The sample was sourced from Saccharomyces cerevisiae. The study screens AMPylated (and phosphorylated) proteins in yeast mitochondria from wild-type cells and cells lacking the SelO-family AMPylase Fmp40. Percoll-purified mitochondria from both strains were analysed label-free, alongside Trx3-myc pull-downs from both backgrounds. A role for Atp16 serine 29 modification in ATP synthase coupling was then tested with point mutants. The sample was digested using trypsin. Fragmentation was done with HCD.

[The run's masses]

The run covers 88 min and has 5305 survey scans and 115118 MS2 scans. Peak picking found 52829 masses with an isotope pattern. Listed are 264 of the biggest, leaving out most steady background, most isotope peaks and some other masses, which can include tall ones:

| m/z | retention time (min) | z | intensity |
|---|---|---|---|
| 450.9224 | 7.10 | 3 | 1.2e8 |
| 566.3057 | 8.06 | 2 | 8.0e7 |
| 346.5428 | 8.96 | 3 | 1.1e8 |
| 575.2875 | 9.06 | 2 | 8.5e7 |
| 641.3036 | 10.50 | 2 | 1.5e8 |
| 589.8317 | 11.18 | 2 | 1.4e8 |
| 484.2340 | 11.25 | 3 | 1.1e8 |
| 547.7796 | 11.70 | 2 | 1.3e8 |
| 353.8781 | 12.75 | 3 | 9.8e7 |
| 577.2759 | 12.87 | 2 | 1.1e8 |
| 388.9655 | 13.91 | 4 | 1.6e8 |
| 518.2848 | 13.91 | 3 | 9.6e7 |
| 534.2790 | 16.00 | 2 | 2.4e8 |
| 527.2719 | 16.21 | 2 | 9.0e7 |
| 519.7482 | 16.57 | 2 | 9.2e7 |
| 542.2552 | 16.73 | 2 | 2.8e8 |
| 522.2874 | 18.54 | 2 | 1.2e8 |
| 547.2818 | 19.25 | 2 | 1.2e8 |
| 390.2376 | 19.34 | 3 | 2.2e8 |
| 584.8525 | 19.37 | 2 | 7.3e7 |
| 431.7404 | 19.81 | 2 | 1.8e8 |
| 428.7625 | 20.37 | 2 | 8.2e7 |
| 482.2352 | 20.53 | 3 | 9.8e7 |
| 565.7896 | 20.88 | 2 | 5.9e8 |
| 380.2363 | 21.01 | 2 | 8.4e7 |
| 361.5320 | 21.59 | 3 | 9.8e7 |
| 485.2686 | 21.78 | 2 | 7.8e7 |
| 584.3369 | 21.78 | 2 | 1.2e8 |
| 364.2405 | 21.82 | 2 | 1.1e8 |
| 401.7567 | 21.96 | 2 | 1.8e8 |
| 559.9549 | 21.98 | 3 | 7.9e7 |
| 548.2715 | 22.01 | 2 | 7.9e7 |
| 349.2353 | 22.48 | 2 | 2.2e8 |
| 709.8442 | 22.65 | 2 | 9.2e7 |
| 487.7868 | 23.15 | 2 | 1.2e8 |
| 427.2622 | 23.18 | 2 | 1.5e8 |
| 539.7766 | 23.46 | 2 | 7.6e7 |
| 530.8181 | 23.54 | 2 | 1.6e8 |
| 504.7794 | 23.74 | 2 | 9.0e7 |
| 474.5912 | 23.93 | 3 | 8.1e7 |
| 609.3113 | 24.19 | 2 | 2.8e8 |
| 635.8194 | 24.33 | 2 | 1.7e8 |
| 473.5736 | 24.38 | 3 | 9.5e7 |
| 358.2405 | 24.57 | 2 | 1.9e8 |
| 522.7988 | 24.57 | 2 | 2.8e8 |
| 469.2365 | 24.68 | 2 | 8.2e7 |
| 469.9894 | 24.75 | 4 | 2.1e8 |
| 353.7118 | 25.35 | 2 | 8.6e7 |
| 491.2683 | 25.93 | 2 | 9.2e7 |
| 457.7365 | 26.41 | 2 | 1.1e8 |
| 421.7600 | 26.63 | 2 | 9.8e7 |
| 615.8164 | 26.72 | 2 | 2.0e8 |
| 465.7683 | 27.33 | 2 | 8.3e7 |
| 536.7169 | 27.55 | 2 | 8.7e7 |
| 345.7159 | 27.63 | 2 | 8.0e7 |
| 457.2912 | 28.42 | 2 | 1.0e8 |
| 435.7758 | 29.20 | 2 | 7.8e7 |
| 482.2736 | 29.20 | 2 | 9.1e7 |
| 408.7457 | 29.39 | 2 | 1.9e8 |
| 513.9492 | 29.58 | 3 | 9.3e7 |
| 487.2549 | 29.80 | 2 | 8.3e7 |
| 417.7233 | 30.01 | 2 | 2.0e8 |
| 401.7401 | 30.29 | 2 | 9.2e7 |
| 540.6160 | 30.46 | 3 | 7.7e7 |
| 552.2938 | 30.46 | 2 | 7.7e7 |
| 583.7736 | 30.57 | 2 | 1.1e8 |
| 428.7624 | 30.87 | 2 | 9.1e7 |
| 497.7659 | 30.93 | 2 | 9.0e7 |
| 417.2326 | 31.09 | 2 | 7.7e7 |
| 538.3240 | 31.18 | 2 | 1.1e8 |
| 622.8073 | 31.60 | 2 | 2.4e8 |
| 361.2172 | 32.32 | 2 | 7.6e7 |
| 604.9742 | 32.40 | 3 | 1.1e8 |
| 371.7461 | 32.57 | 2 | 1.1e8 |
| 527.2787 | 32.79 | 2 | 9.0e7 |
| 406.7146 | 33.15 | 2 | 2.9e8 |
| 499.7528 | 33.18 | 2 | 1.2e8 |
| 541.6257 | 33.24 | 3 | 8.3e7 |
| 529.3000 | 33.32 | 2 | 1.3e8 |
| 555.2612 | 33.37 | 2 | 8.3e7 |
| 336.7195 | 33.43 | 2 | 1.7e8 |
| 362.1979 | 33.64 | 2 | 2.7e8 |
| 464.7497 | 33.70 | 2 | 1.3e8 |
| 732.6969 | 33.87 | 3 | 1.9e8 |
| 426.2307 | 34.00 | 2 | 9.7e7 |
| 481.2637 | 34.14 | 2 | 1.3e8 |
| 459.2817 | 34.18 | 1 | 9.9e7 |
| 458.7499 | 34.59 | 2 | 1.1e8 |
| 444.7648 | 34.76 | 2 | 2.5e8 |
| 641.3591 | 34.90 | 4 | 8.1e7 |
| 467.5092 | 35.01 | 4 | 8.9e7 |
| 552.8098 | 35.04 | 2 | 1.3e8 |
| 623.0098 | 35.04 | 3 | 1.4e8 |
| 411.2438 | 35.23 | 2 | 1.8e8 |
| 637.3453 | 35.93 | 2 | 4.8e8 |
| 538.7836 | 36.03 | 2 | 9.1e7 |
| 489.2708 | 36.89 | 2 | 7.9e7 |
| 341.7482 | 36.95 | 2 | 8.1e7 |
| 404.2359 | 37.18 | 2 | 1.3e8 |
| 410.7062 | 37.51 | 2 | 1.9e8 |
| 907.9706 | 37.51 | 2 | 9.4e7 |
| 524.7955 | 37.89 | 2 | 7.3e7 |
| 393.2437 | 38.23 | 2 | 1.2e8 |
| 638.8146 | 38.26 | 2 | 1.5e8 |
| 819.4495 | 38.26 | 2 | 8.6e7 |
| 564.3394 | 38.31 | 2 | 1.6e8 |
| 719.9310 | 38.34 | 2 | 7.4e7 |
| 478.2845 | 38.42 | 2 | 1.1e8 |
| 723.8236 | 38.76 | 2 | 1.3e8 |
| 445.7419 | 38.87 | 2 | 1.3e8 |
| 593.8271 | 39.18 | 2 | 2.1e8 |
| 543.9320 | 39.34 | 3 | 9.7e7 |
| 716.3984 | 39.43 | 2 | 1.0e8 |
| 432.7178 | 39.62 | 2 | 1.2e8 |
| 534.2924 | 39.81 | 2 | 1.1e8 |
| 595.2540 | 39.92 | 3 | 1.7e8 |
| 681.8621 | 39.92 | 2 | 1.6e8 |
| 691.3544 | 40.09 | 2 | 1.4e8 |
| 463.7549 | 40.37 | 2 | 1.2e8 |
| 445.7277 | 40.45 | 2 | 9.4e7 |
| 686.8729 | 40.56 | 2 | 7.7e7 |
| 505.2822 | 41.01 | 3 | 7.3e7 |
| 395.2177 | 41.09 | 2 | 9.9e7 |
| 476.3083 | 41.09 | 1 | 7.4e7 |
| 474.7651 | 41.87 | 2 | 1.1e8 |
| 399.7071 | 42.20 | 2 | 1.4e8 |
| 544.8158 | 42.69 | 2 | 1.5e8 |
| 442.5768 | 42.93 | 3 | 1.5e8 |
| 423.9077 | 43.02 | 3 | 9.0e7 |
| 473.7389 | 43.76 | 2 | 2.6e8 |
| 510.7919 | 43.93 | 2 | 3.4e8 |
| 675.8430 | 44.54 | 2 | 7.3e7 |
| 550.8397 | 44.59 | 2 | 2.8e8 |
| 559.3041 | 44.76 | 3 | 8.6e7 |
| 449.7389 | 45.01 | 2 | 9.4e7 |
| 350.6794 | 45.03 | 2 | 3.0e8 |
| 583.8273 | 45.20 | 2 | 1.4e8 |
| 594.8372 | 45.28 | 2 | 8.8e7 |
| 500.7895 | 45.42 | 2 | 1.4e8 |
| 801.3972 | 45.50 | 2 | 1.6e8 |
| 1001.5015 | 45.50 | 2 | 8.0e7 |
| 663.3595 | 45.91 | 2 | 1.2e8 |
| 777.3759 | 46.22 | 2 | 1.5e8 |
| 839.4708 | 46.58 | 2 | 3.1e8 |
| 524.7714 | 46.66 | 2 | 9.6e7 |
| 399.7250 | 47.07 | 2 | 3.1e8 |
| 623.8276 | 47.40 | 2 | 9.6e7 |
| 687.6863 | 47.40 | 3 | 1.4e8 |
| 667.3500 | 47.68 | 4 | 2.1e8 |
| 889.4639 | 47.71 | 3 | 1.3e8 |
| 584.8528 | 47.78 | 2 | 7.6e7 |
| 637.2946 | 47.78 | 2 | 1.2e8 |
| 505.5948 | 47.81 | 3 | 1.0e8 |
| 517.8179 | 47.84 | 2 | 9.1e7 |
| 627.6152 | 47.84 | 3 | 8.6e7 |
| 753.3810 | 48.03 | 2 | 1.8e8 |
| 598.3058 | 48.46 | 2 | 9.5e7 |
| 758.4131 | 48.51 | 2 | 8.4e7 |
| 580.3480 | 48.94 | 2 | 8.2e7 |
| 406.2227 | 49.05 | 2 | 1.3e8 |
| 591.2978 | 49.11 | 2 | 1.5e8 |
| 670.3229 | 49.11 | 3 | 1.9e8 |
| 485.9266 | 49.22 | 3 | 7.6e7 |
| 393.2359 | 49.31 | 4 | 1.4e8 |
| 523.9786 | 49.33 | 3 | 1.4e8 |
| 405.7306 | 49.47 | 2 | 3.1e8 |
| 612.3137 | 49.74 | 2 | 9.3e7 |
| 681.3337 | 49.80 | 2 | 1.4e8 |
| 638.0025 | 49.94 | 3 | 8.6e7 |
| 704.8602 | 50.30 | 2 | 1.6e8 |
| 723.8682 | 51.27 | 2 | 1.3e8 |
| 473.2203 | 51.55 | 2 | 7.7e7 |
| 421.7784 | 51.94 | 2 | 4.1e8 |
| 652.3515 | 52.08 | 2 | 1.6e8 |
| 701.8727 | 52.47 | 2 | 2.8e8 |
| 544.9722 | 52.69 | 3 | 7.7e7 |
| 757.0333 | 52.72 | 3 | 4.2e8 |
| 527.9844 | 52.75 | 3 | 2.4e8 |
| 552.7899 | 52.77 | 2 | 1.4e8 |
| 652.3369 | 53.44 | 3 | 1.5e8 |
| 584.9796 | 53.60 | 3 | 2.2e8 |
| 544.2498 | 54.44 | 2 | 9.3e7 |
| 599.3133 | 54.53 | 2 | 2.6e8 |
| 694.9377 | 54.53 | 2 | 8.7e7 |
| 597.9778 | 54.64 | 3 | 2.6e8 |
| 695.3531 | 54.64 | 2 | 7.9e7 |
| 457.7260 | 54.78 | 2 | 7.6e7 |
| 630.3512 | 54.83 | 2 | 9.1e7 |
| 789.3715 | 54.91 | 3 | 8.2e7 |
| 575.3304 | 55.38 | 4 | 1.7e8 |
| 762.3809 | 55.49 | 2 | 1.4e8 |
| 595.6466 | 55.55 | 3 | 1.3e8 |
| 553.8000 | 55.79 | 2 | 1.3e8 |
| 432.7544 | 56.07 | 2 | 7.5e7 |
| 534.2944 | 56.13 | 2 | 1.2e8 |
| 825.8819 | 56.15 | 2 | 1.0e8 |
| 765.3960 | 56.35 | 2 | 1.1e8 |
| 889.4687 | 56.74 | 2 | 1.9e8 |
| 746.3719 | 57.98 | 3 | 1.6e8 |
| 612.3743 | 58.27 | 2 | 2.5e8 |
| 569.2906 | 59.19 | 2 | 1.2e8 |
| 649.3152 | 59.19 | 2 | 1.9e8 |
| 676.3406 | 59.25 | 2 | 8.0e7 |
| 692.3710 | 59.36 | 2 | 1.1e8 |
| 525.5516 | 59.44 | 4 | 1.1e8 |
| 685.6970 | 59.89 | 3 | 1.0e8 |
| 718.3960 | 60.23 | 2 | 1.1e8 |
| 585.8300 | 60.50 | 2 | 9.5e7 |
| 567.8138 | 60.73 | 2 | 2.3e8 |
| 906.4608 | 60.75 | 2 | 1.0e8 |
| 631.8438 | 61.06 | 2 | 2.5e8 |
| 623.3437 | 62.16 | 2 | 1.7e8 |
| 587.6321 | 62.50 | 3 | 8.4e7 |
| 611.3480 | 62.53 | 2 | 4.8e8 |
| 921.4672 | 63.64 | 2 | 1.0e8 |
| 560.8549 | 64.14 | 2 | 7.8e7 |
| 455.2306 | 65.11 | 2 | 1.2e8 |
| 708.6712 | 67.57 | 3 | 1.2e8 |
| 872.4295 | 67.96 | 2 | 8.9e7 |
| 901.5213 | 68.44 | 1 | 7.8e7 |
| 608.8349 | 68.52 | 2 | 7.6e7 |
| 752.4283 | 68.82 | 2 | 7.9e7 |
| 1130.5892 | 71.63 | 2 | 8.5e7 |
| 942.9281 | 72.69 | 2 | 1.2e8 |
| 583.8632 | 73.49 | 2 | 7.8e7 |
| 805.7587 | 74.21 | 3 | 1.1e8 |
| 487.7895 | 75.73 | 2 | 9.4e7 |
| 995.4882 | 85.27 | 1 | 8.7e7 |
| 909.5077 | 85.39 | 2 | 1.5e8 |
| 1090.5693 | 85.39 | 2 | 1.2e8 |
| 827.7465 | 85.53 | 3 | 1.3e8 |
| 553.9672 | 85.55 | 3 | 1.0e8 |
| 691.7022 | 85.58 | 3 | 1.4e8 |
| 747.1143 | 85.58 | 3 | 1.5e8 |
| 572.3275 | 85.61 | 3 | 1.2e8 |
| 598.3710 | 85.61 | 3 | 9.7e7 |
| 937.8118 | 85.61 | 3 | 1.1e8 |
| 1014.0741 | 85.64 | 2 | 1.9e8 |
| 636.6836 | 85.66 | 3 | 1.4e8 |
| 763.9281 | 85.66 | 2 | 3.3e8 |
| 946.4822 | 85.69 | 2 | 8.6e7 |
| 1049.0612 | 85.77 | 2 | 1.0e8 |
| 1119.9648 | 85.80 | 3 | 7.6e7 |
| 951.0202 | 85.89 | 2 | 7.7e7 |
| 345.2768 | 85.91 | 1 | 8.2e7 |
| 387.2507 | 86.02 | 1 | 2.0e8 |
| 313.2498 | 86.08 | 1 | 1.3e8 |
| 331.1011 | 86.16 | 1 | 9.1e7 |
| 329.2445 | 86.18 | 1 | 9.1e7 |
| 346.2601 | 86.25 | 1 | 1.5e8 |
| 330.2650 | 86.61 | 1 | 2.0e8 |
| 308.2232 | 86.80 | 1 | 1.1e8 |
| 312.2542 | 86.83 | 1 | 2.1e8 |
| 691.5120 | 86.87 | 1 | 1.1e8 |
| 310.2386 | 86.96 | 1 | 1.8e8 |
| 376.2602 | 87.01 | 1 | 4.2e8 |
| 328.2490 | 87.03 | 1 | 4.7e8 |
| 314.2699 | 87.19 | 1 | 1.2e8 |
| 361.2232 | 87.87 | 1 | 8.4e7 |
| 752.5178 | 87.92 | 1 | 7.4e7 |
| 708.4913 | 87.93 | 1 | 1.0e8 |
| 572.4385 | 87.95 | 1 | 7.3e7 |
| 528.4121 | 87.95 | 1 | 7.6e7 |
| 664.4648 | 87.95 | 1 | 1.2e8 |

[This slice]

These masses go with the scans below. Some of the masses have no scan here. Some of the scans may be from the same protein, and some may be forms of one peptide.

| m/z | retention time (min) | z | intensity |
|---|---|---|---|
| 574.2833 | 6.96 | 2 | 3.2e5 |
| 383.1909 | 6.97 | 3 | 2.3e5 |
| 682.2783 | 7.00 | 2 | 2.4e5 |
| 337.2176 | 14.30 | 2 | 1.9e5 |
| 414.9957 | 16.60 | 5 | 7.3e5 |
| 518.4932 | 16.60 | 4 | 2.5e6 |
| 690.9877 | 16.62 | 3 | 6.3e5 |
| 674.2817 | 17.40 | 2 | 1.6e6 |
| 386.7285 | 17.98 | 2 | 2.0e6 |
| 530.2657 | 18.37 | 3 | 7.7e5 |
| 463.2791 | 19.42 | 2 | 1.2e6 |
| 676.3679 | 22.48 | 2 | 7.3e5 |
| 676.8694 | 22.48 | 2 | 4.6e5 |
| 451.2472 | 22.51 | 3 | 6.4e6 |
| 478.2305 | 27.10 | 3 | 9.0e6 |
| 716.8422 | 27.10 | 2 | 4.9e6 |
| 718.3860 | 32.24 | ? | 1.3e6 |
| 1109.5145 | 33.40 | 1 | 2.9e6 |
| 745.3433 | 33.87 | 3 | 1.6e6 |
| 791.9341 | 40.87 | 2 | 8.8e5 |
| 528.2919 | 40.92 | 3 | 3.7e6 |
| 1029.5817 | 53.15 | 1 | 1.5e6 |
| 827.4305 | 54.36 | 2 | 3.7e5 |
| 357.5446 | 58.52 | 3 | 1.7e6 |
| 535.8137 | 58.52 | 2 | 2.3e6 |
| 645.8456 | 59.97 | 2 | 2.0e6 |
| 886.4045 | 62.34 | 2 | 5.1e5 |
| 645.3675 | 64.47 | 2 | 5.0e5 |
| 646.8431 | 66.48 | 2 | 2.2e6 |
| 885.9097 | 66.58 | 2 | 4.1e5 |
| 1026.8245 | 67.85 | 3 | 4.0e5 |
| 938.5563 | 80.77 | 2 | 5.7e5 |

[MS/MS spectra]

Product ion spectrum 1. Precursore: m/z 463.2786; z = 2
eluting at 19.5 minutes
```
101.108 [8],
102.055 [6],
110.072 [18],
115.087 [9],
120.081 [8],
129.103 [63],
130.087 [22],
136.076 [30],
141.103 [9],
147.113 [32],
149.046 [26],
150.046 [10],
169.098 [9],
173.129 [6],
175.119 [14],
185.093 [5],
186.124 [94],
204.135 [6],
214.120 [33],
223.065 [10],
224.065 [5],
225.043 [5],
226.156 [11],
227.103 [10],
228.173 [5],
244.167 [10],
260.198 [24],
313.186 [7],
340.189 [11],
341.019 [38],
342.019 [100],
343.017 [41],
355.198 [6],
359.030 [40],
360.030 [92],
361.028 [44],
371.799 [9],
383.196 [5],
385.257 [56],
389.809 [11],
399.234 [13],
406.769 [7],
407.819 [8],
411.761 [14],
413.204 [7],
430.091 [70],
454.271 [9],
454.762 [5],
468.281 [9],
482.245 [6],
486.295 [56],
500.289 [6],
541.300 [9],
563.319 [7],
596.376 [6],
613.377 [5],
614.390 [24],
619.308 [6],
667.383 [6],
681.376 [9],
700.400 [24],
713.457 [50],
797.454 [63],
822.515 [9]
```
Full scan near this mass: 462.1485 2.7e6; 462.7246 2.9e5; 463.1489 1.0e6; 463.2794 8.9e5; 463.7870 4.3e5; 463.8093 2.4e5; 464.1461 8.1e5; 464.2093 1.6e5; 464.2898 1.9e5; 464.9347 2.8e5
Interpreted peaks: 175.12 = y1, 385.26 = y3, 500.29 = y4, 613.38 = y5, 700.40 = y6, 797.45 = y7, 399.23 = y7^2, 226.16 = b2, 313.19 = b3, 541.30 = b5, 101.11 = a1, 454.27 = precursor-H2O^2, 454.76 = precursor-NH3^2
Interpretation: KPSLDPLR 99%
Protein: DNA-directed RNA polymerase, mitochondrial (RPO41, P13433)

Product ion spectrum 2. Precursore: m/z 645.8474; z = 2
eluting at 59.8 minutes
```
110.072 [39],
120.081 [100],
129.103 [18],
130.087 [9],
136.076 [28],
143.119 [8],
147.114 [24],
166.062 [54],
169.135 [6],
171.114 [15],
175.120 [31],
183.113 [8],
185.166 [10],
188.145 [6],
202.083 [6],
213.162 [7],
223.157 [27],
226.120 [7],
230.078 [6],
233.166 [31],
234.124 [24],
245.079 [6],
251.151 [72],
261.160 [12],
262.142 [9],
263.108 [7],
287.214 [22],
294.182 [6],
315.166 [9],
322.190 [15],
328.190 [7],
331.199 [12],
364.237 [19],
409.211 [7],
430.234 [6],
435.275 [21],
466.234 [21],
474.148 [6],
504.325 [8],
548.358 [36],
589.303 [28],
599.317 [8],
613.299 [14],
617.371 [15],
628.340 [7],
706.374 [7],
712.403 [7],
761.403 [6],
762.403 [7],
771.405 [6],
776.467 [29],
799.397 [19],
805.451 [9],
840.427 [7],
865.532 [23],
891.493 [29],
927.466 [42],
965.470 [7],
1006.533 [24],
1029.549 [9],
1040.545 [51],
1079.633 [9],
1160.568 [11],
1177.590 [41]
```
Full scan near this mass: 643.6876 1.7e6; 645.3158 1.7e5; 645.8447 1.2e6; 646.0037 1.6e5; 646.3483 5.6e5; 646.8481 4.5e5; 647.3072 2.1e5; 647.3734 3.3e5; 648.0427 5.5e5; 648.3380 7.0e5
Interpreted peaks: 147.11 = y1, 262.14 = y2, 409.21 = y3, 466.23 = y4, 613.30 = y5, 840.43 = y7, 927.47 = y8, 1040.55 = y9, 1177.59 = y10, 589.30 = y10^2, 251.15 = b2, 364.24 = b3, 1029.55 = b9, 129.10 = y1-H2O, 130.09 = y1-NH3, 1160.57 = y10-NH3, 223.16 = a2, 202.08 = SN internal, 233.17 = LF-CO internal, 261.16 = LF internal, 315.17 = LSN internal, 110.07 = imm H, 120.08 = imm F
Interpretation: IHLSNLFGFDK 99%
Protein: DNA-directed RNA polymerase, mitochondrial (RPO41, P13433)

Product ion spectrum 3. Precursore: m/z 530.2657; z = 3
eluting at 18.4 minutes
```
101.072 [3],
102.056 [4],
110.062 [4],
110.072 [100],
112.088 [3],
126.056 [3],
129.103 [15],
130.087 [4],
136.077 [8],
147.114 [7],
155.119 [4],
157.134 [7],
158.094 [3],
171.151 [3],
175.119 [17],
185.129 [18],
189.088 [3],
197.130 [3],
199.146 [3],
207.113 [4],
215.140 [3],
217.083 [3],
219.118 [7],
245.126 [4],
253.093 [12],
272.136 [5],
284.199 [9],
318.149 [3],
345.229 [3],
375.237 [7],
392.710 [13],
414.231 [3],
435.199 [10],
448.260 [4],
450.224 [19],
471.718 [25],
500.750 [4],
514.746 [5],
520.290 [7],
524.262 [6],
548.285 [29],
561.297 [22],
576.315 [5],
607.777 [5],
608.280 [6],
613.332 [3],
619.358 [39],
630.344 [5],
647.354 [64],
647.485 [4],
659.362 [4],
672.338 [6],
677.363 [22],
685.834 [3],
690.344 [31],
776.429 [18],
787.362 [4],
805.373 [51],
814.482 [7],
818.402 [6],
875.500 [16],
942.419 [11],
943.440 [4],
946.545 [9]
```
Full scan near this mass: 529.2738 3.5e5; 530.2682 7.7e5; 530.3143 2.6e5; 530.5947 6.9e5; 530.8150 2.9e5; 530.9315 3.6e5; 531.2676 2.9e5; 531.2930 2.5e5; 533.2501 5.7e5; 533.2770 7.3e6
Interpreted peaks: 175.12 = y1, 375.24 = y3, 561.30 = y5, 690.34 = y6, 805.37 = y7, 471.72 = y8^2, 272.14 = b2, 435.20 = b3, 548.29 = b4, 647.35 = b5, 392.71 = b6^2, 450.22 = b7^2, 514.75 = b8^2, 607.78 = b10^2, 158.09 = y1-NH3, 245.13 = y2-NH3, 672.34 = y6-H2O, 787.36 = y7-H2O, 520.29 = a4, 619.36 = a5, 524.26 = precursor-H2O^3, 253.09 = HD internal, 102.06 = imm E, 110.07 = imm H, 112.09 = imm R-NH3, 136.08 = imm Y, 608.28 = b10^2 iso1
Interpretation: RDYLVHDEGEISR 99%
Protein: Small ribosomal subunit protein uS17m (MRPS17, Q03246)
Probable second peptide in the scan: IAVVTQATTR/2 at m/z 530.31, with 185.13 = b2, 284.20 = b3, 576.32 = y5, 677.36 = y6, 776.43 = y7, 875.50 = y8

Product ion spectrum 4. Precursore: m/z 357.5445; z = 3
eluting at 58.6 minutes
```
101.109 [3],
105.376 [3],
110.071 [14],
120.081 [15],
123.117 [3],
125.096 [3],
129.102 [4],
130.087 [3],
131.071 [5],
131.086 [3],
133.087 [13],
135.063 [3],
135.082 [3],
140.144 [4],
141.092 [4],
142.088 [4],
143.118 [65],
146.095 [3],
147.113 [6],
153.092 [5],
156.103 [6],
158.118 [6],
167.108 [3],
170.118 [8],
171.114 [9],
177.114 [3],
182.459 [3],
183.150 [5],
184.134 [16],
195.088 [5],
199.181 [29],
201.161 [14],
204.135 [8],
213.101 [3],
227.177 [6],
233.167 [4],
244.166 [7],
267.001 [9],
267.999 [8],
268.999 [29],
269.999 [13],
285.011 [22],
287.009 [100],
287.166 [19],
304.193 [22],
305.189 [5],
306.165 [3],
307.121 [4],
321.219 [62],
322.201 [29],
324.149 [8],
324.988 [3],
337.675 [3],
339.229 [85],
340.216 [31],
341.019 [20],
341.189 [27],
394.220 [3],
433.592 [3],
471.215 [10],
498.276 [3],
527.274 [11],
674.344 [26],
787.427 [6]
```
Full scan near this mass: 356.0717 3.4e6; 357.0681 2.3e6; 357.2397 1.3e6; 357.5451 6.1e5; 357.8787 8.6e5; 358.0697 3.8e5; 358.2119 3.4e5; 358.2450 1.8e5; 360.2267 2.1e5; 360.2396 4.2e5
Interpreted peaks: 147.11 = y1, 204.14 = y2, 527.27 = y4, 674.34 = y5, 337.68 = y5^2, 787.43 = y6, 394.22 = y6^2, 171.11 = b2, 129.10 = y1-H2O, 130.09 = y1-NH3, 143.12 = a2, 471.22 = FWH internal, 101.11 = imm K, 110.07 = imm H, 120.08 = imm F
Interpretation: GLLIFWHGK 99%
Protein: DNA-directed RNA polymerase, mitochondrial (RPO41, P13433)

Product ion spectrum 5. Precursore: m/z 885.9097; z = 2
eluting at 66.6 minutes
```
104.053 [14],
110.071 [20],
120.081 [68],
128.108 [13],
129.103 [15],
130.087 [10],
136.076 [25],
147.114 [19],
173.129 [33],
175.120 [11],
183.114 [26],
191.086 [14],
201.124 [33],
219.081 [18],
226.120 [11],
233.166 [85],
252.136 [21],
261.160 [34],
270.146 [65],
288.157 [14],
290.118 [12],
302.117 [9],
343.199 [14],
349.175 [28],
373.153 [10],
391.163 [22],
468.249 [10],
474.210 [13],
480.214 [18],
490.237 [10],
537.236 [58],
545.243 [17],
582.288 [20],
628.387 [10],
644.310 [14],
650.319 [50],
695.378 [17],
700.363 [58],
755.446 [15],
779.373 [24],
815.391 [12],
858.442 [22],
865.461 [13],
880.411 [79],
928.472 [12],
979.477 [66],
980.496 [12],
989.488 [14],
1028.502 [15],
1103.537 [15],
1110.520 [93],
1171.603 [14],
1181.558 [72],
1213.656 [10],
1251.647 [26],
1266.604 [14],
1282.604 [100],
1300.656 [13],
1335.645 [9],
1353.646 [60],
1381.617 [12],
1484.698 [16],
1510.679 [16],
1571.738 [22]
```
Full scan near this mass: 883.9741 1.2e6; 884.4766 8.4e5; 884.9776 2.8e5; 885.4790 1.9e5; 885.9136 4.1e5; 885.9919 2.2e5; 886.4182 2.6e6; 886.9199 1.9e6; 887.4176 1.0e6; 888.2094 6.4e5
Interpreted peaks: 147.11 = y1, 468.25 = y4, 582.29 = y5, 695.38 = y6, 858.44 = y7, 989.49 = y8, 1103.54 = y9, 1266.60 = y10, 1381.62 = y11, 1510.68 = y12, 261.16 = b2, 129.10 = y1-H2O, 130.09 = y1-NH3, 233.17 = a2, 104.05 = imm M, 120.08 = imm F, 136.08 = imm Y
Interpretation: FIEDYNMYLNSFSK 99%
Protein: DNA-directed RNA polymerase, mitochondrial (RPO41, P13433)
Probable second peptide in the scan: VTSMATAMVTELGMSDK/2 at m/z 886.42, with 201.12 = b2, 288.16 = b3, 349.18 = y3, 480.21 = y4, 490.24 = b5, 537.24 = y5, 650.32 = y6, 880.41 = y8, 1110.52 = y10, 1181.56 = y11, 1282.60 = y12, 1353.65 = y13, 1484.70 = y14

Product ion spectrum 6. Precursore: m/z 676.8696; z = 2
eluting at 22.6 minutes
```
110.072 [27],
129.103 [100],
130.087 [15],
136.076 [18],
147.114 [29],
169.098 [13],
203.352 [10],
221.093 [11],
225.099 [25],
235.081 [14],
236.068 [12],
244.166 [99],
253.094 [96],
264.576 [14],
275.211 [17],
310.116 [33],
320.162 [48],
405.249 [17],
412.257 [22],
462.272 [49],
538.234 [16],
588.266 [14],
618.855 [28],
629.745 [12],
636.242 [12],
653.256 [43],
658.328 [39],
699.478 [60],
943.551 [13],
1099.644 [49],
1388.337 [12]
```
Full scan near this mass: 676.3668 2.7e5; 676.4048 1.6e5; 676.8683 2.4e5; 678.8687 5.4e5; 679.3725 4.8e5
Interpreted peaks: 147.11 = y1, 275.21 = y2, 699.48 = y6, 943.55 = y8, 1099.64 = y10, 618.86 = y11^2, 253.09 = b2, 310.12 = b3, 538.23 = b5, 653.26 = b6, 129.10 = y1-H2O, 130.09 = y1-NH3, 235.08 = b2-H2O, 225.10 = a2, 110.07 = imm H
Interpretation: DHGVEDPLTLKK via the M+1 peak 99%
Protein: Small ribosomal subunit protein uS17m (MRPS17, Q03246)

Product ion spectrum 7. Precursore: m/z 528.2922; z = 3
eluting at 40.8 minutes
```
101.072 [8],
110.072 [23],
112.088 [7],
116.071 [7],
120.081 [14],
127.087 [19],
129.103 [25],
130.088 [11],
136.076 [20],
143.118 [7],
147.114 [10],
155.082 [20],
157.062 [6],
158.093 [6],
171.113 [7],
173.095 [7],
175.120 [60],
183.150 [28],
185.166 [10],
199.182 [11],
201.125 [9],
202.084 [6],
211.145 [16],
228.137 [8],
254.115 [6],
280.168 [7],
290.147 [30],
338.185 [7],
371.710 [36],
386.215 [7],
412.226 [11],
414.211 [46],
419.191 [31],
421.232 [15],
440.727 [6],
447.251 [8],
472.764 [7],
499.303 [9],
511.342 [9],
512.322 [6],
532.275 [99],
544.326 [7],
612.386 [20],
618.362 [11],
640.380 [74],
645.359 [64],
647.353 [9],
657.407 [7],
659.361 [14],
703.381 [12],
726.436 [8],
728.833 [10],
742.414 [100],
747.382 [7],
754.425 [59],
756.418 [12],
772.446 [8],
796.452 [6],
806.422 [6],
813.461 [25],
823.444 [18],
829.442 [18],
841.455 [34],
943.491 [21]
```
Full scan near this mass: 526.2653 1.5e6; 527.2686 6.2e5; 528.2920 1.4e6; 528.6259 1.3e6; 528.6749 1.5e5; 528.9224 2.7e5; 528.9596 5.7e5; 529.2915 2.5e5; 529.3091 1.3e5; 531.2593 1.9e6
Interpreted peaks: 175.12 = y1, 290.15 = y2, 419.19 = y3, 532.28 = y4, 645.36 = y5, 742.41 = y6, 371.71 = y6^2, 829.44 = y7, 943.49 = y8, 414.21 = b3, 640.38 = b5, 754.43 = b6, 841.46 = b7, 421.23 = b7^2, 158.09 = y1-NH3, 823.44 = b7-H2O, 412.23 = b7-H2O^2, 386.22 = a3, 612.39 = a5, 813.46 = a7, 183.15 = PL-CO internal, 202.08 = NS internal, 211.15 = PL internal, 228.14 = LN internal, 101.07 = imm Q, 112.09 = imm R-NH3
Interpretation: RQELLNSPLIEDR 99%
Protein: DNA-directed RNA polymerase, mitochondrial (RPO41, P13433)

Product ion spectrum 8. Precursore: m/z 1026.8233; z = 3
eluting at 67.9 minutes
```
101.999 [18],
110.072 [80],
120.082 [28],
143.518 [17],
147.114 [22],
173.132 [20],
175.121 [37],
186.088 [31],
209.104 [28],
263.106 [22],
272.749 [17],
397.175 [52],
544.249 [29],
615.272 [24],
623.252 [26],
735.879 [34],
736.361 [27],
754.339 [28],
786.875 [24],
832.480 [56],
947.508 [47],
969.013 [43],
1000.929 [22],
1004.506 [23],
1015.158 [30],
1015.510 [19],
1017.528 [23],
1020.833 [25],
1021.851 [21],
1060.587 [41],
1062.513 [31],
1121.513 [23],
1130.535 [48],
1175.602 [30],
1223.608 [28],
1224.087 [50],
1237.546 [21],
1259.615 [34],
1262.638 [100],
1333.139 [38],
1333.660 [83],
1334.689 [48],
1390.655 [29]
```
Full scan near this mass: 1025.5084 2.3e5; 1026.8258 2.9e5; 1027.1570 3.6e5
Interpreted peaks: 175.12 = y1, 832.48 = y7, 947.51 = y8, 1060.59 = y9, 1175.60 = y10, 1262.64 = y11, 1333.66 = y12, 735.88 = y13^2, 1004.51 = y17^2, 1130.54 = y19^2, 1223.61 = y21^2, 186.09 = b2, 1121.51 = y19-H2O^2, 397.18 = b4-NH3, 544.25 = b5-NH3, 615.27 = b6-NH3, 1000.93 = b18-NH3^2, 1020.83 = precursor-NH3^3, 209.10 = HA internal, 263.11 = DF internal, 110.07 = imm H, 120.08 = imm F
Interpretation: QGLDFASVHDSYWTHASDIDTMNVVLR via the M+1 peak 85%; or something unlisted 15%
Protein: DNA-directed RNA polymerase, mitochondrial (RPO41, P13433)

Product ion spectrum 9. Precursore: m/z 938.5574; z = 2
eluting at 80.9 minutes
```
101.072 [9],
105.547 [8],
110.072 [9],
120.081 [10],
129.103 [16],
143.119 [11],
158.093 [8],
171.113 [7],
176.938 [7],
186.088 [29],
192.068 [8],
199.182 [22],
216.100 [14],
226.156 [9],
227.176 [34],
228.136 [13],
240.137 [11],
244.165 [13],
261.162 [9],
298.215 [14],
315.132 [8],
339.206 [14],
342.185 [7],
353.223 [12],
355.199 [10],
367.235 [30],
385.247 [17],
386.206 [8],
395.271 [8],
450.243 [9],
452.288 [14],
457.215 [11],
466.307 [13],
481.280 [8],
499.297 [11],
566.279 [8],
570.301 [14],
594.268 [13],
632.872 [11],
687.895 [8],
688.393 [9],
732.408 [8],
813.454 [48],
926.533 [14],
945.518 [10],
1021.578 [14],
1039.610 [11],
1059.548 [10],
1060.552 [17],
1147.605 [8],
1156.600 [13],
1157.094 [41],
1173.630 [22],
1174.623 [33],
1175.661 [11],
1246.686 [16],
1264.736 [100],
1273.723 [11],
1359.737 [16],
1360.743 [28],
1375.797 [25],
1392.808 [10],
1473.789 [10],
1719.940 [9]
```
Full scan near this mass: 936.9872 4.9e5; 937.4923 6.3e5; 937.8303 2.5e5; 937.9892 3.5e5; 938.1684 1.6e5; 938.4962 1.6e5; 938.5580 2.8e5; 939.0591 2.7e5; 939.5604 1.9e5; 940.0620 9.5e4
Interpreted peaks: 244.17 = y2, 813.45 = y7, 926.53 = y8, 1039.61 = y9, 1264.74 = y11, 632.87 = y11^2, 1392.81 = y12, 227.18 = b2, 298.22 = b3, 385.25 = b4, 129.10 = y1-H2O, 226.16 = y2-H2O, 355.20 = y3-H2O, 687.90 = y12-H2O^2, 688.39 = y12-NH3^2, 367.24 = b4-H2O, 466.31 = b5-H2O, 1273.72 = b12-H2O, 199.18 = a2, 339.21 = PQL internal, 342.19 = LPM internal, 386.21 = ASVQ internal, 452.29 = PQLL internal, 570.30 = PMLVE internal, 101.07 = imm Q
Interpretation: LIASVQPQLLPMLVEPK 99%
Protein: DNA-directed RNA polymerase, mitochondrial (RPO41, P13433)

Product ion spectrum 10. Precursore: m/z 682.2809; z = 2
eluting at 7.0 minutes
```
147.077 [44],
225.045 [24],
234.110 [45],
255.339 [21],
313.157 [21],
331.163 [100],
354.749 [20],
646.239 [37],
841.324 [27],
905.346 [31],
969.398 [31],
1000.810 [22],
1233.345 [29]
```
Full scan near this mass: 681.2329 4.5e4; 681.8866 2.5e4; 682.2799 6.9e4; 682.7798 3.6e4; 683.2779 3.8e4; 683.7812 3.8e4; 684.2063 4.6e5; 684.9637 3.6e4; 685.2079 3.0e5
Interpreted peaks: 147.08 = y1, 234.11 = y2, 331.16 = y3, 646.24 = b5, 905.35 = b7, 313.16 = y3-H2O, 969.40 = b8-CH4SO
Interpretation: HVM[+15.9949]M[+15.9949]DMQQPSQ 95%
Protein: Small ribosomal subunit protein uS17m (MRPS17, Q03246)

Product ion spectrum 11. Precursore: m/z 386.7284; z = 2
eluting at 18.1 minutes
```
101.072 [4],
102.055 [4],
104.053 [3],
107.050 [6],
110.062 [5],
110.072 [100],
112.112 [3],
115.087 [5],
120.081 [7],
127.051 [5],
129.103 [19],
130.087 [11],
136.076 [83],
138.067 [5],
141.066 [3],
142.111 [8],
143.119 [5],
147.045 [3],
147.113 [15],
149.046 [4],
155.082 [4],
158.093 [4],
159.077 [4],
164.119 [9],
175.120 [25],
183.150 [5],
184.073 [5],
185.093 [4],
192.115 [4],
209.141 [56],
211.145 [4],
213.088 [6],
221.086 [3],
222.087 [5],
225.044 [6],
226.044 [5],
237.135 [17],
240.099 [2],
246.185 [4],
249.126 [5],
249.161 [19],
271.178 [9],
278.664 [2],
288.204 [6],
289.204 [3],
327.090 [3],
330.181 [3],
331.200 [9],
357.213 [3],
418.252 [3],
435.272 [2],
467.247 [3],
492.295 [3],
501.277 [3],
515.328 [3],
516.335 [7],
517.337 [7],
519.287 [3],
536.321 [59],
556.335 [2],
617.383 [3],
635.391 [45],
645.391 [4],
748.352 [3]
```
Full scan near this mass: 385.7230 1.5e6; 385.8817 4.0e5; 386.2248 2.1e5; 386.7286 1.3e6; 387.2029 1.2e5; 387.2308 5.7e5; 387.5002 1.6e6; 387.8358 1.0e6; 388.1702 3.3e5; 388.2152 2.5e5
Interpreted peaks: -
Interpretation: not identified

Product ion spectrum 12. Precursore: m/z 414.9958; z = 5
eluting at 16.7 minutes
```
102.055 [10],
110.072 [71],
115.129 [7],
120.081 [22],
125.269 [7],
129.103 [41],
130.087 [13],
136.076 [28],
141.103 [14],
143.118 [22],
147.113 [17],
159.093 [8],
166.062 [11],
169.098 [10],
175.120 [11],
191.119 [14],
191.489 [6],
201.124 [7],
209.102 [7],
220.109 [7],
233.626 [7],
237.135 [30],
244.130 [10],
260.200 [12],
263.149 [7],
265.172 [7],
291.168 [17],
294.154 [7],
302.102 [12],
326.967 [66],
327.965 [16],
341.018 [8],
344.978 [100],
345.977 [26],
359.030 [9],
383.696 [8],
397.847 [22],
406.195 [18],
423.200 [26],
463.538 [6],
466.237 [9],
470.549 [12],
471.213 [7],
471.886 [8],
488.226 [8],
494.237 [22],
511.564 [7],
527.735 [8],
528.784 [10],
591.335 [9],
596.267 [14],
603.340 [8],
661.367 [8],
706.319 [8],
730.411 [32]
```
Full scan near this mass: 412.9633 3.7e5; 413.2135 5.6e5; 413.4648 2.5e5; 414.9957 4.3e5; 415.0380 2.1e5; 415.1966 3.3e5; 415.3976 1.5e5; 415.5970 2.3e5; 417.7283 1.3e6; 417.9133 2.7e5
Interpreted peaks: 147.11 = y1, 291.17 = y3, 406.20 = y4, 706.32 = y6, 527.74 = y9^2, 596.27 = y10^2, 397.85 = y10^3, 470.55 = y12^3, 237.14 = b2, 294.15 = b3, 423.20 = b4, 494.24 = b5, 129.10 = y1-H2O, 130.09 = y1-NH3, 102.06 = imm E, 110.07 = imm H, 120.08 = imm F, 136.08 = imm Y
Interpretation: VHGEAPAFAHGYQYHN[+0.9840]GSK 98%
Protein: DNA-directed RNA polymerase, mitochondrial (RPO41, P13433)

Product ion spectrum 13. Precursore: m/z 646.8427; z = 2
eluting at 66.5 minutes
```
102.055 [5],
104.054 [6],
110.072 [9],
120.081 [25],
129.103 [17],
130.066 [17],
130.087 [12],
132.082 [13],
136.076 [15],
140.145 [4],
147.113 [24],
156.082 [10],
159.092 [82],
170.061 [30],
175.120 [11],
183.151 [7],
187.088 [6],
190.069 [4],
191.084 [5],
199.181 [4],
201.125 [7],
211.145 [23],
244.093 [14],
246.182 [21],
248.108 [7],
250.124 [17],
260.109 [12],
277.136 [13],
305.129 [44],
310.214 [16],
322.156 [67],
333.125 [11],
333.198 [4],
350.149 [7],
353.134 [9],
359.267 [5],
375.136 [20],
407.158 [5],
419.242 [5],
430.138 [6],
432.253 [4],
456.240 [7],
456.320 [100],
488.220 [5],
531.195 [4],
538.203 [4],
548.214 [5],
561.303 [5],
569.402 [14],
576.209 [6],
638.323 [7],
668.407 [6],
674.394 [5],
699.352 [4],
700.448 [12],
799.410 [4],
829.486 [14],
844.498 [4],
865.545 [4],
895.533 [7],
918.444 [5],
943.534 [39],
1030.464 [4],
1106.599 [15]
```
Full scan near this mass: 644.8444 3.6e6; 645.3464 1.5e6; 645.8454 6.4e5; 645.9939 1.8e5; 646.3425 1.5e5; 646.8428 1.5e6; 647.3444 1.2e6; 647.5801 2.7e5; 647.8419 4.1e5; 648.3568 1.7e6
Interpreted peaks: 147.11 = y1, 246.18 = y2, 359.27 = y3, 456.32 = y4, 569.40 = y5, 700.45 = y6, 829.49 = y7, 943.53 = y8, 1106.60 = y9, 350.15 = b2, 129.10 = y1-H2O, 130.09 = y1-NH3, 576.21 = b4-NH3, 1030.46 = b8-NH3, 322.16 = a2, 638.32 = precursor-NH3^2, 183.15 = LP-CO internal, 211.15 = LP internal, 244.09 = NE internal, 310.21 = PLV internal, 375.14 = NEM internal, 407.16 = YNE internal, 488.22 = NEML internal, 538.20 = YNEM internal, 102.06 = imm E, 104.05 = imm M, 136.08 = imm Y, 159.09 = imm W
Interpretation: WYNEMLPLVK 99%
Protein: DNA-directed RNA polymerase, mitochondrial (RPO41, P13433)

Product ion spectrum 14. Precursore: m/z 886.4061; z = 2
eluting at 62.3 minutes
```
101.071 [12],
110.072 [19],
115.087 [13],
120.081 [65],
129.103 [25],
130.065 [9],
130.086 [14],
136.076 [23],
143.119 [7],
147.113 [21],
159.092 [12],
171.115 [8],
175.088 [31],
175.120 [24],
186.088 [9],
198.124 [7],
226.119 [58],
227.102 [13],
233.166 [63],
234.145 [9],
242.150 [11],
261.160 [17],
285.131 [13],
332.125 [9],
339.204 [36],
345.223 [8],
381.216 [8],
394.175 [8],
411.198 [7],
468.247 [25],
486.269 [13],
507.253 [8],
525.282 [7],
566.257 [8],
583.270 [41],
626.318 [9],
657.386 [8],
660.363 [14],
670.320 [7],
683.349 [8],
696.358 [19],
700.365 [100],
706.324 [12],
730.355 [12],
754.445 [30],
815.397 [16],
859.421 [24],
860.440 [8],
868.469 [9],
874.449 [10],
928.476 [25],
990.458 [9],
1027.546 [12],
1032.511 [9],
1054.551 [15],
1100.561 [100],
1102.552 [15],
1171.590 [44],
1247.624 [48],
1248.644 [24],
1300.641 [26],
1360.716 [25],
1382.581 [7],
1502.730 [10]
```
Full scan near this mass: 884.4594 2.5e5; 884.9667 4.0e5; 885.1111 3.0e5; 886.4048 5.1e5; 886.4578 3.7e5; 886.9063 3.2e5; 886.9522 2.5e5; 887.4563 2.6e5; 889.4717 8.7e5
Against scan 5, this peptide measures about 0.99 Da heavier. Shared peaks include scan 5's b2, y1 and y4. Shifted by that mass: that scan's y5 to 583.27, y6 to 696.36, y7 to 859.42, y11 to 1382.58.
Interpreted peaks: 147.11 = y1, 234.15 = y2, 381.22 = y3, 468.25 = y4, 583.27 = y5, 696.36 = y6, 859.42 = y7, 990.46 = y8, 1382.58 = y11, 261.16 = b2, 129.10 = y1-H2O, 130.09 = y1-NH3, 233.17 = a2, 120.08 = imm F, 136.08 = imm Y
Interpretation: FIEDYNMYLN[+0.9840]SFSK 99%
Protein: DNA-directed RNA polymerase, mitochondrial (RPO41, P13433)

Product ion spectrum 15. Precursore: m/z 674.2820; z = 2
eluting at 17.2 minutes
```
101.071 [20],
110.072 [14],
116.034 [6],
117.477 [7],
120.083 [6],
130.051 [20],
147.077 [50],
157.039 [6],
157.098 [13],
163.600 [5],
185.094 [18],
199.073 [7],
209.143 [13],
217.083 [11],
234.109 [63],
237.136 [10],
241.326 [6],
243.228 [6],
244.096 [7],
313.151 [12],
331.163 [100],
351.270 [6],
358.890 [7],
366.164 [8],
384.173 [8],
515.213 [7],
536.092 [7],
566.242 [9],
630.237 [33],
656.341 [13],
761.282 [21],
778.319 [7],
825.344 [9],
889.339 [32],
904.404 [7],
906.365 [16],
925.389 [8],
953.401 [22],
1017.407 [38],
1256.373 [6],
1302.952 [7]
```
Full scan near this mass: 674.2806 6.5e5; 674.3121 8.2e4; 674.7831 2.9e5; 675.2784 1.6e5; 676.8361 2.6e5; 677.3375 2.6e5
Relative to scan 10, this peptide measures about 16.00 Da lighter. The peaks in common include scan 10's y1, y2 and y3. Moved by the same mass: scan 10's b5 to 630.24, b7 to 889.34.
Interpreted peaks: 147.08 = y1, 234.11 = y2, 331.16 = y3, 237.14 = b2, 384.17 = b3, 515.21 = b4, 630.24 = b5, 761.28 = b6, 889.34 = b7, 1017.41 = b8, 130.05 = y1-NH3, 217.08 = y2-NH3, 313.15 = y3-H2O, 366.16 = b3-H2O, 566.24 = b5-CH4SO, 825.34 = b7-CH4SO, 953.40 = b8-CH4SO, 209.14 = a2, 157.10 = PS-CO internal, 185.09 = PS internal, 101.07 = imm Q, 110.07 = imm H
Interpretation: HVM[+15.9949]MDMQQPSQ 95%
Protein: Small ribosomal subunit protein uS17m (MRPS17, Q03246)

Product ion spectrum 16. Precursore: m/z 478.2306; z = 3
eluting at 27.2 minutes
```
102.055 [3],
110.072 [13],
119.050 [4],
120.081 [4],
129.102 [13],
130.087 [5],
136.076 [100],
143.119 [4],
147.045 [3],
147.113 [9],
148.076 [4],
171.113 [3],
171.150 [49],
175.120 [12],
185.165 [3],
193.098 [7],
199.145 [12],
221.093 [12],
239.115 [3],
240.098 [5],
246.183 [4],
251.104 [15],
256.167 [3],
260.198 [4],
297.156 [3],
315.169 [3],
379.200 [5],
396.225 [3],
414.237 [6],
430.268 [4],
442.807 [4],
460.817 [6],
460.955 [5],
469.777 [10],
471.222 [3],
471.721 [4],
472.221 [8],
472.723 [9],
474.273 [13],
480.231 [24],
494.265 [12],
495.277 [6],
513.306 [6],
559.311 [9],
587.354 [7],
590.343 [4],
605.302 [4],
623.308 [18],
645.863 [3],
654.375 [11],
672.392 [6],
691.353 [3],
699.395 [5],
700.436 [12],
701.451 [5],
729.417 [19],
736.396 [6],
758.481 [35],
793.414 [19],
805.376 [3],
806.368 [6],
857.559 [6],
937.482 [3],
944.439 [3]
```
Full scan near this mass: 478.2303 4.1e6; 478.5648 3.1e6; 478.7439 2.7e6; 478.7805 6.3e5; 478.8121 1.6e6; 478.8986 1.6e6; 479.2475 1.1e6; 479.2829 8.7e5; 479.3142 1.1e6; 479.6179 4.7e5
Relative to scan 3, this peptide measures about 156.11 Da lighter. The peaks in common include that scan's y1, y7 and y8^2.
Interpreted peaks: 175.12 = y1, 805.38 = y7, 471.72 = y8^2, 251.10 = a2, 472.22 = precursor-H2O^3, 102.06 = imm E, 110.07 = imm H, 136.08 = imm Y
Interpretation: DYLVHDEGEISR 90%
Protein: Small ribosomal subunit protein uS17m (MRPS17, Q03246)

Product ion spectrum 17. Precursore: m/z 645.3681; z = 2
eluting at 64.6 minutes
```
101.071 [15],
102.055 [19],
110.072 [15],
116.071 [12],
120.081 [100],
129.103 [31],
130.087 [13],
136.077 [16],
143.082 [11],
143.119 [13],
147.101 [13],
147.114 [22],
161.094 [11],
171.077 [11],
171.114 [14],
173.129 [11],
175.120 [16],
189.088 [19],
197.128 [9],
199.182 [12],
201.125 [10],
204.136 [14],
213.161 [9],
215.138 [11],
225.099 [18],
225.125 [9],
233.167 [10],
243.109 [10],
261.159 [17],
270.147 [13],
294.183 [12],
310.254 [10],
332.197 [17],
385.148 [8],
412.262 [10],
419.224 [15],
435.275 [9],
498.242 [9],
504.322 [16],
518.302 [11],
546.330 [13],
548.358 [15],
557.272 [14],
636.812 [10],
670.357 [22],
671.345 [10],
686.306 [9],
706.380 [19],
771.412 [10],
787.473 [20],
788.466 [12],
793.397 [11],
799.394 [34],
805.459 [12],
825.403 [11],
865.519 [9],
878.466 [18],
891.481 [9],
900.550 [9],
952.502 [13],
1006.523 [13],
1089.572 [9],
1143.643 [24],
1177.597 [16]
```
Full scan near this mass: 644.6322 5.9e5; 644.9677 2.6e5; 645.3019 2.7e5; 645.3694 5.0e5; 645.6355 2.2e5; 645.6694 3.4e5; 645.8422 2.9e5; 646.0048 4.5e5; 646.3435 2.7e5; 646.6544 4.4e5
Interpreted peaks: 147.11 = y1, 204.14 = y2, 332.20 = y3, 419.22 = y4, 518.30 = y5, 787.47 = y8, 900.55 = y9, 243.11 = b2, 129.10 = y1-H2O, 130.09 = y1-NH3, 1143.64 = y11-H2O, 225.10 = b2-H2O, 101.07 = a1, 120.08 = imm F
Interpretation: QNFLGLVVSQGK 99%
Protein: Small ribosomal subunit protein uS17m (MRPS17, Q03246)

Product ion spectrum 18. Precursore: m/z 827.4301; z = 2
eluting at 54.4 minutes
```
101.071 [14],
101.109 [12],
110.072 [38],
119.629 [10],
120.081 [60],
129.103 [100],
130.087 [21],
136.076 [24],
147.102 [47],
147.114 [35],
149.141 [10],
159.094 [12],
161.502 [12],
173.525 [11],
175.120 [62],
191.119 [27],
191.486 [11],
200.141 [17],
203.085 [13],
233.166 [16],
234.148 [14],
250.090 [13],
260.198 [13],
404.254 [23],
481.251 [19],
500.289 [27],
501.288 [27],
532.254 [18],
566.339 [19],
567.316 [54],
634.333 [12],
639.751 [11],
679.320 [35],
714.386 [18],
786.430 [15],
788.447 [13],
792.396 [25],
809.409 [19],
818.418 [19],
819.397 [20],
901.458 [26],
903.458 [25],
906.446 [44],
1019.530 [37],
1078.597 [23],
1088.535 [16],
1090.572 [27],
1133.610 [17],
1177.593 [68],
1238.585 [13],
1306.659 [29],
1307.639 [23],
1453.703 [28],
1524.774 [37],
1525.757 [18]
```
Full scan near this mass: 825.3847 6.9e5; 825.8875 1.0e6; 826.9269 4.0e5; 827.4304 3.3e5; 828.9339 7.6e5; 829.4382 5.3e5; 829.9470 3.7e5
Interpreted peaks: 175.12 = y1, 532.25 = y4, 679.32 = y5, 792.40 = y6, 906.45 = y7, 1019.53 = y8, 1090.57 = y9, 1177.59 = y10, 1306.66 = y11, 1453.70 = y12, 1524.77 = y13, 200.14 = b2, 634.33 = b6, 101.11 = a1, 818.42 = precursor-NH3^2, 101.07 = imm Q, 120.08 = imm F
Interpretation: KAFESALNIFNQDR via the M+1 peak 99%
Protein: DNA-directed RNA polymerase, mitochondrial (RPO41, P13433)

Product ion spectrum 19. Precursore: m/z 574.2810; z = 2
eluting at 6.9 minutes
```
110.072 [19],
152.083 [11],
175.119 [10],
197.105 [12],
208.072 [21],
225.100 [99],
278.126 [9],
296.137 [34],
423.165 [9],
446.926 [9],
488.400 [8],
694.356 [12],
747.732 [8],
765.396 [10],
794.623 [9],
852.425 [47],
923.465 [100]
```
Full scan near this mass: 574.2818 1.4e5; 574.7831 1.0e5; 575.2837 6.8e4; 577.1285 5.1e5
Interpreted peaks: 175.12 = y1, 694.36 = y6, 765.40 = y7, 852.43 = y8, 923.47 = y9, 225.10 = b2, 296.14 = b3, 278.13 = b3-H2O, 197.11 = a2, 110.07 = imm H
Interpretation: SHASAVTSMTR 99%
Protein: DNA-directed RNA polymerase, mitochondrial (RPO41, P13433)

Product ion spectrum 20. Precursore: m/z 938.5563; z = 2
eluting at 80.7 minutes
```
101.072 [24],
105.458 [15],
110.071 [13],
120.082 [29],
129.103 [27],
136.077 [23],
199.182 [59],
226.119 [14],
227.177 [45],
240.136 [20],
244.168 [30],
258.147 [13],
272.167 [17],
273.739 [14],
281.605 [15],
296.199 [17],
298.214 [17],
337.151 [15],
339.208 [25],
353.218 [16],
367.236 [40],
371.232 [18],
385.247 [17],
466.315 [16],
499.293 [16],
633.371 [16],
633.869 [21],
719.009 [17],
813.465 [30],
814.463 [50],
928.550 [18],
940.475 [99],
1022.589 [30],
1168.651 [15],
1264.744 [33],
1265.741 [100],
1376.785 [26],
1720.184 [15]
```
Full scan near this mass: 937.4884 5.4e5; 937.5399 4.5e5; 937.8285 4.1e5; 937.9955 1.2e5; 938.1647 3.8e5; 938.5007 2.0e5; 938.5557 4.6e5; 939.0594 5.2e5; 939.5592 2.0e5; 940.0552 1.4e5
Same precursor as scan 9 and at about the same time. Shared peaks include that scan's b2, b3, b4, y2, y7 and y11.
Interpreted peaks: 244.17 = y2, 813.47 = y7, 1264.74 = y11, 227.18 = b2, 298.21 = b3, 385.25 = b4, 129.10 = y1-H2O, 367.24 = b4-H2O, 199.18 = a2, 240.14 = ASV-H2O internal, 258.15 = ASV internal, 339.21 = PQL internal, 371.23 = IASV internal, 101.07 = imm Q
Interpretation: LIASVQPQLLPMLVEPK 90%
Protein: DNA-directed RNA polymerase, mitochondrial (RPO41, P13433)

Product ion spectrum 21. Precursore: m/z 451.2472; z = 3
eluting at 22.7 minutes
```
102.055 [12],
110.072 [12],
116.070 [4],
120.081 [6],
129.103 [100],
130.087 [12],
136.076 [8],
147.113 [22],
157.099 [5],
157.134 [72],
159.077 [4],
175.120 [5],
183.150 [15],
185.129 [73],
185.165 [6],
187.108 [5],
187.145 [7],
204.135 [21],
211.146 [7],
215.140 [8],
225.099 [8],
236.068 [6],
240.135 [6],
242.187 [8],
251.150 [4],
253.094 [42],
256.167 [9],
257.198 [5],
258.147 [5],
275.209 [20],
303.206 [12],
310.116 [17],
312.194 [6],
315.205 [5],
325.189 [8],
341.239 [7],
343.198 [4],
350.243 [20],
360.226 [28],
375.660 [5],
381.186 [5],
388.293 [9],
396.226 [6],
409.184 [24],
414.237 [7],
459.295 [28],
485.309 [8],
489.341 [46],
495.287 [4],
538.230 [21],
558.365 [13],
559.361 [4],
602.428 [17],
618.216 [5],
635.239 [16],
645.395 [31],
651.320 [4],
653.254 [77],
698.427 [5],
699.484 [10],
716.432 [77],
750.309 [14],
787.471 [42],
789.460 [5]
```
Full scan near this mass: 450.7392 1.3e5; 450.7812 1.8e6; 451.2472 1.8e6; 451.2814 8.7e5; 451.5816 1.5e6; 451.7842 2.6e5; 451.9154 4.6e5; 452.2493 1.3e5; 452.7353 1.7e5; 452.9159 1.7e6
Interpreted peaks: 147.11 = y1, 275.21 = y2, 388.29 = y3, 489.34 = y4, 602.43 = y5, 699.48 = y6, 350.24 = y6^2, 253.09 = b2, 310.12 = b3, 409.18 = b4, 538.23 = b5, 653.25 = b6, 750.31 = b7, 375.66 = b7^2, 129.10 = y1-H2O, 130.09 = y1-NH3, 257.20 = y2-H2O, 341.24 = y6-H2O^2, 635.24 = b6-H2O, 225.10 = a2, 312.19 = PLT internal, 102.06 = imm E, 110.07 = imm H
Interpretation: DHGVEDPLTLKK 99%
Protein: Small ribosomal subunit protein uS17m (MRPS17, Q03246)

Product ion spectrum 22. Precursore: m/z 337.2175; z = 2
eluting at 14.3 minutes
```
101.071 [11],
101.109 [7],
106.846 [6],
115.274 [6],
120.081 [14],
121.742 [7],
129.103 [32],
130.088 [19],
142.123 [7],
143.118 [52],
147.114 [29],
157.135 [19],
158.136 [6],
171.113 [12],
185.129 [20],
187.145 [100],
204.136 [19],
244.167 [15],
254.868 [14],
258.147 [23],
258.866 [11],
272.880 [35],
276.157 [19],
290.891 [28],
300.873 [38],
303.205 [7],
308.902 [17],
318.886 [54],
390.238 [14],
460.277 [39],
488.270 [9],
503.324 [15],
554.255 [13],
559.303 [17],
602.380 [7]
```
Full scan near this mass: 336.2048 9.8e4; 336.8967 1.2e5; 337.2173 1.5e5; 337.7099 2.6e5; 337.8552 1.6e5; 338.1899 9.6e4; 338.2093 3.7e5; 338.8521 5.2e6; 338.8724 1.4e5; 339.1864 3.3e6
Interpreted peaks: 147.11 = y1, 204.14 = y2, 303.21 = y3, 390.24 = y4, 503.32 = y5, 171.11 = b2, 129.10 = y1-H2O, 130.09 = y1-NH3, 143.12 = a2, 101.11 = imm K
Interpretation: AVISVGK 99%
Protein: DNA-directed RNA polymerase, mitochondrial (RPO41, P13433)

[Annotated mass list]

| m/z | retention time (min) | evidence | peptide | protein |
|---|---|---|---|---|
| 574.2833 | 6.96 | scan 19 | SHASAVTSMTR | RPO41 |
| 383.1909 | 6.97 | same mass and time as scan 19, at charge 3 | SHASAVTSMTR | RPO41 |
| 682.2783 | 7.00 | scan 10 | HVM[+15.9949]M[+15.9949]DMQQPSQ | MRPS17 |
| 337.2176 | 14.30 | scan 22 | AVISVGK | RPO41 |
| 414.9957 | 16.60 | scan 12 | VHGEAPAFAHGYQYHN[+0.9840]GSK | RPO41 |
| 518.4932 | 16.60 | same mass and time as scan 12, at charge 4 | VHGEAPAFAHGYQYHN[+0.9840]GSK | RPO41 |
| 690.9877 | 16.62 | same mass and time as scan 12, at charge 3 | VHGEAPAFAHGYQYHN[+0.9840]GSK | RPO41 |
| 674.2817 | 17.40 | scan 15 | HVM[+15.9949]MDMQQPSQ | MRPS17 |
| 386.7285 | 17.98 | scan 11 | no label | - |
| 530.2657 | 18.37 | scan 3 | RDYLVHDEGEISR | MRPS17 |
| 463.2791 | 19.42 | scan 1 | KPSLDPLR | RPO41 |
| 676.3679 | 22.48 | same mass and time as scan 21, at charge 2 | DHGVEDPLTLKK | MRPS17 |
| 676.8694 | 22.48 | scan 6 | DHGVEDPLTLKK via the M+1 peak | MRPS17 |
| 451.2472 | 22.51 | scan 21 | DHGVEDPLTLKK | MRPS17 |
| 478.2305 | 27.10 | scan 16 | DYLVHDEGEISR | MRPS17 |
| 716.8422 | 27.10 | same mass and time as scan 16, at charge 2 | DYLVHDEGEISR | MRPS17 |
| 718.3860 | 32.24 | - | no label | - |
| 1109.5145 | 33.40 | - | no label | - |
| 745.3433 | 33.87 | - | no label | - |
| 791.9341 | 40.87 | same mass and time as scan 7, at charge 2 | RQELLNSPLIEDR | RPO41 |
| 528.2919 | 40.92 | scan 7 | RQELLNSPLIEDR | RPO41 |
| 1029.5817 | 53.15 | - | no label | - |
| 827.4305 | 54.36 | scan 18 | KAFESALNIFNQDR via the M+1 peak | RPO41 |
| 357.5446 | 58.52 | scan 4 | GLLIFWHGK | RPO41 |
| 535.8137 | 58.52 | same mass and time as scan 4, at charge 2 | GLLIFWHGK | RPO41 |
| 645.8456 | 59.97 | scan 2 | IHLSNLFGFDK | RPO41 |
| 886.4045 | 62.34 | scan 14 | FIEDYNMYLN[+0.9840]SFSK | RPO41 |
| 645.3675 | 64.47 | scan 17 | QNFLGLVVSQGK | MRPS17 |
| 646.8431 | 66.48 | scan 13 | WYNEMLPLVK | RPO41 |
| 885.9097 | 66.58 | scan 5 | FIEDYNMYLNSFSK | RPO41 |
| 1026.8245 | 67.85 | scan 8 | QGLDFASVHDSYWTHASDIDTMNVVLR via the M+1 peak | RPO41 |
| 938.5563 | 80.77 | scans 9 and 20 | LIASVQPQLLPMLVEPK | RPO41 |

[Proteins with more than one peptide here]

- Scans 1, 2, 4, 5, 7, 8, 9, 12, 13, 14, 18, 19, 20 and 22: 12 peptides of DNA-directed RNA polymerase, mitochondrial (RPO41, P13433). These scans cover residues 97-107, 147-160, 307-314, 402-415, 457-466, 534-540, 627-645, 664-680, 847-855, 867-877, 1180-1206 and 1275-1287 of its 1351 residues.
- Scans 3, 6, 10, 15, 16, 17 and 21: 5 peptides of Small ribosomal subunit protein uS17m (MRPS17, Q03246). These scans cover residues 4-15, 41-53, 206-217 and 227-237 of its 237 residues.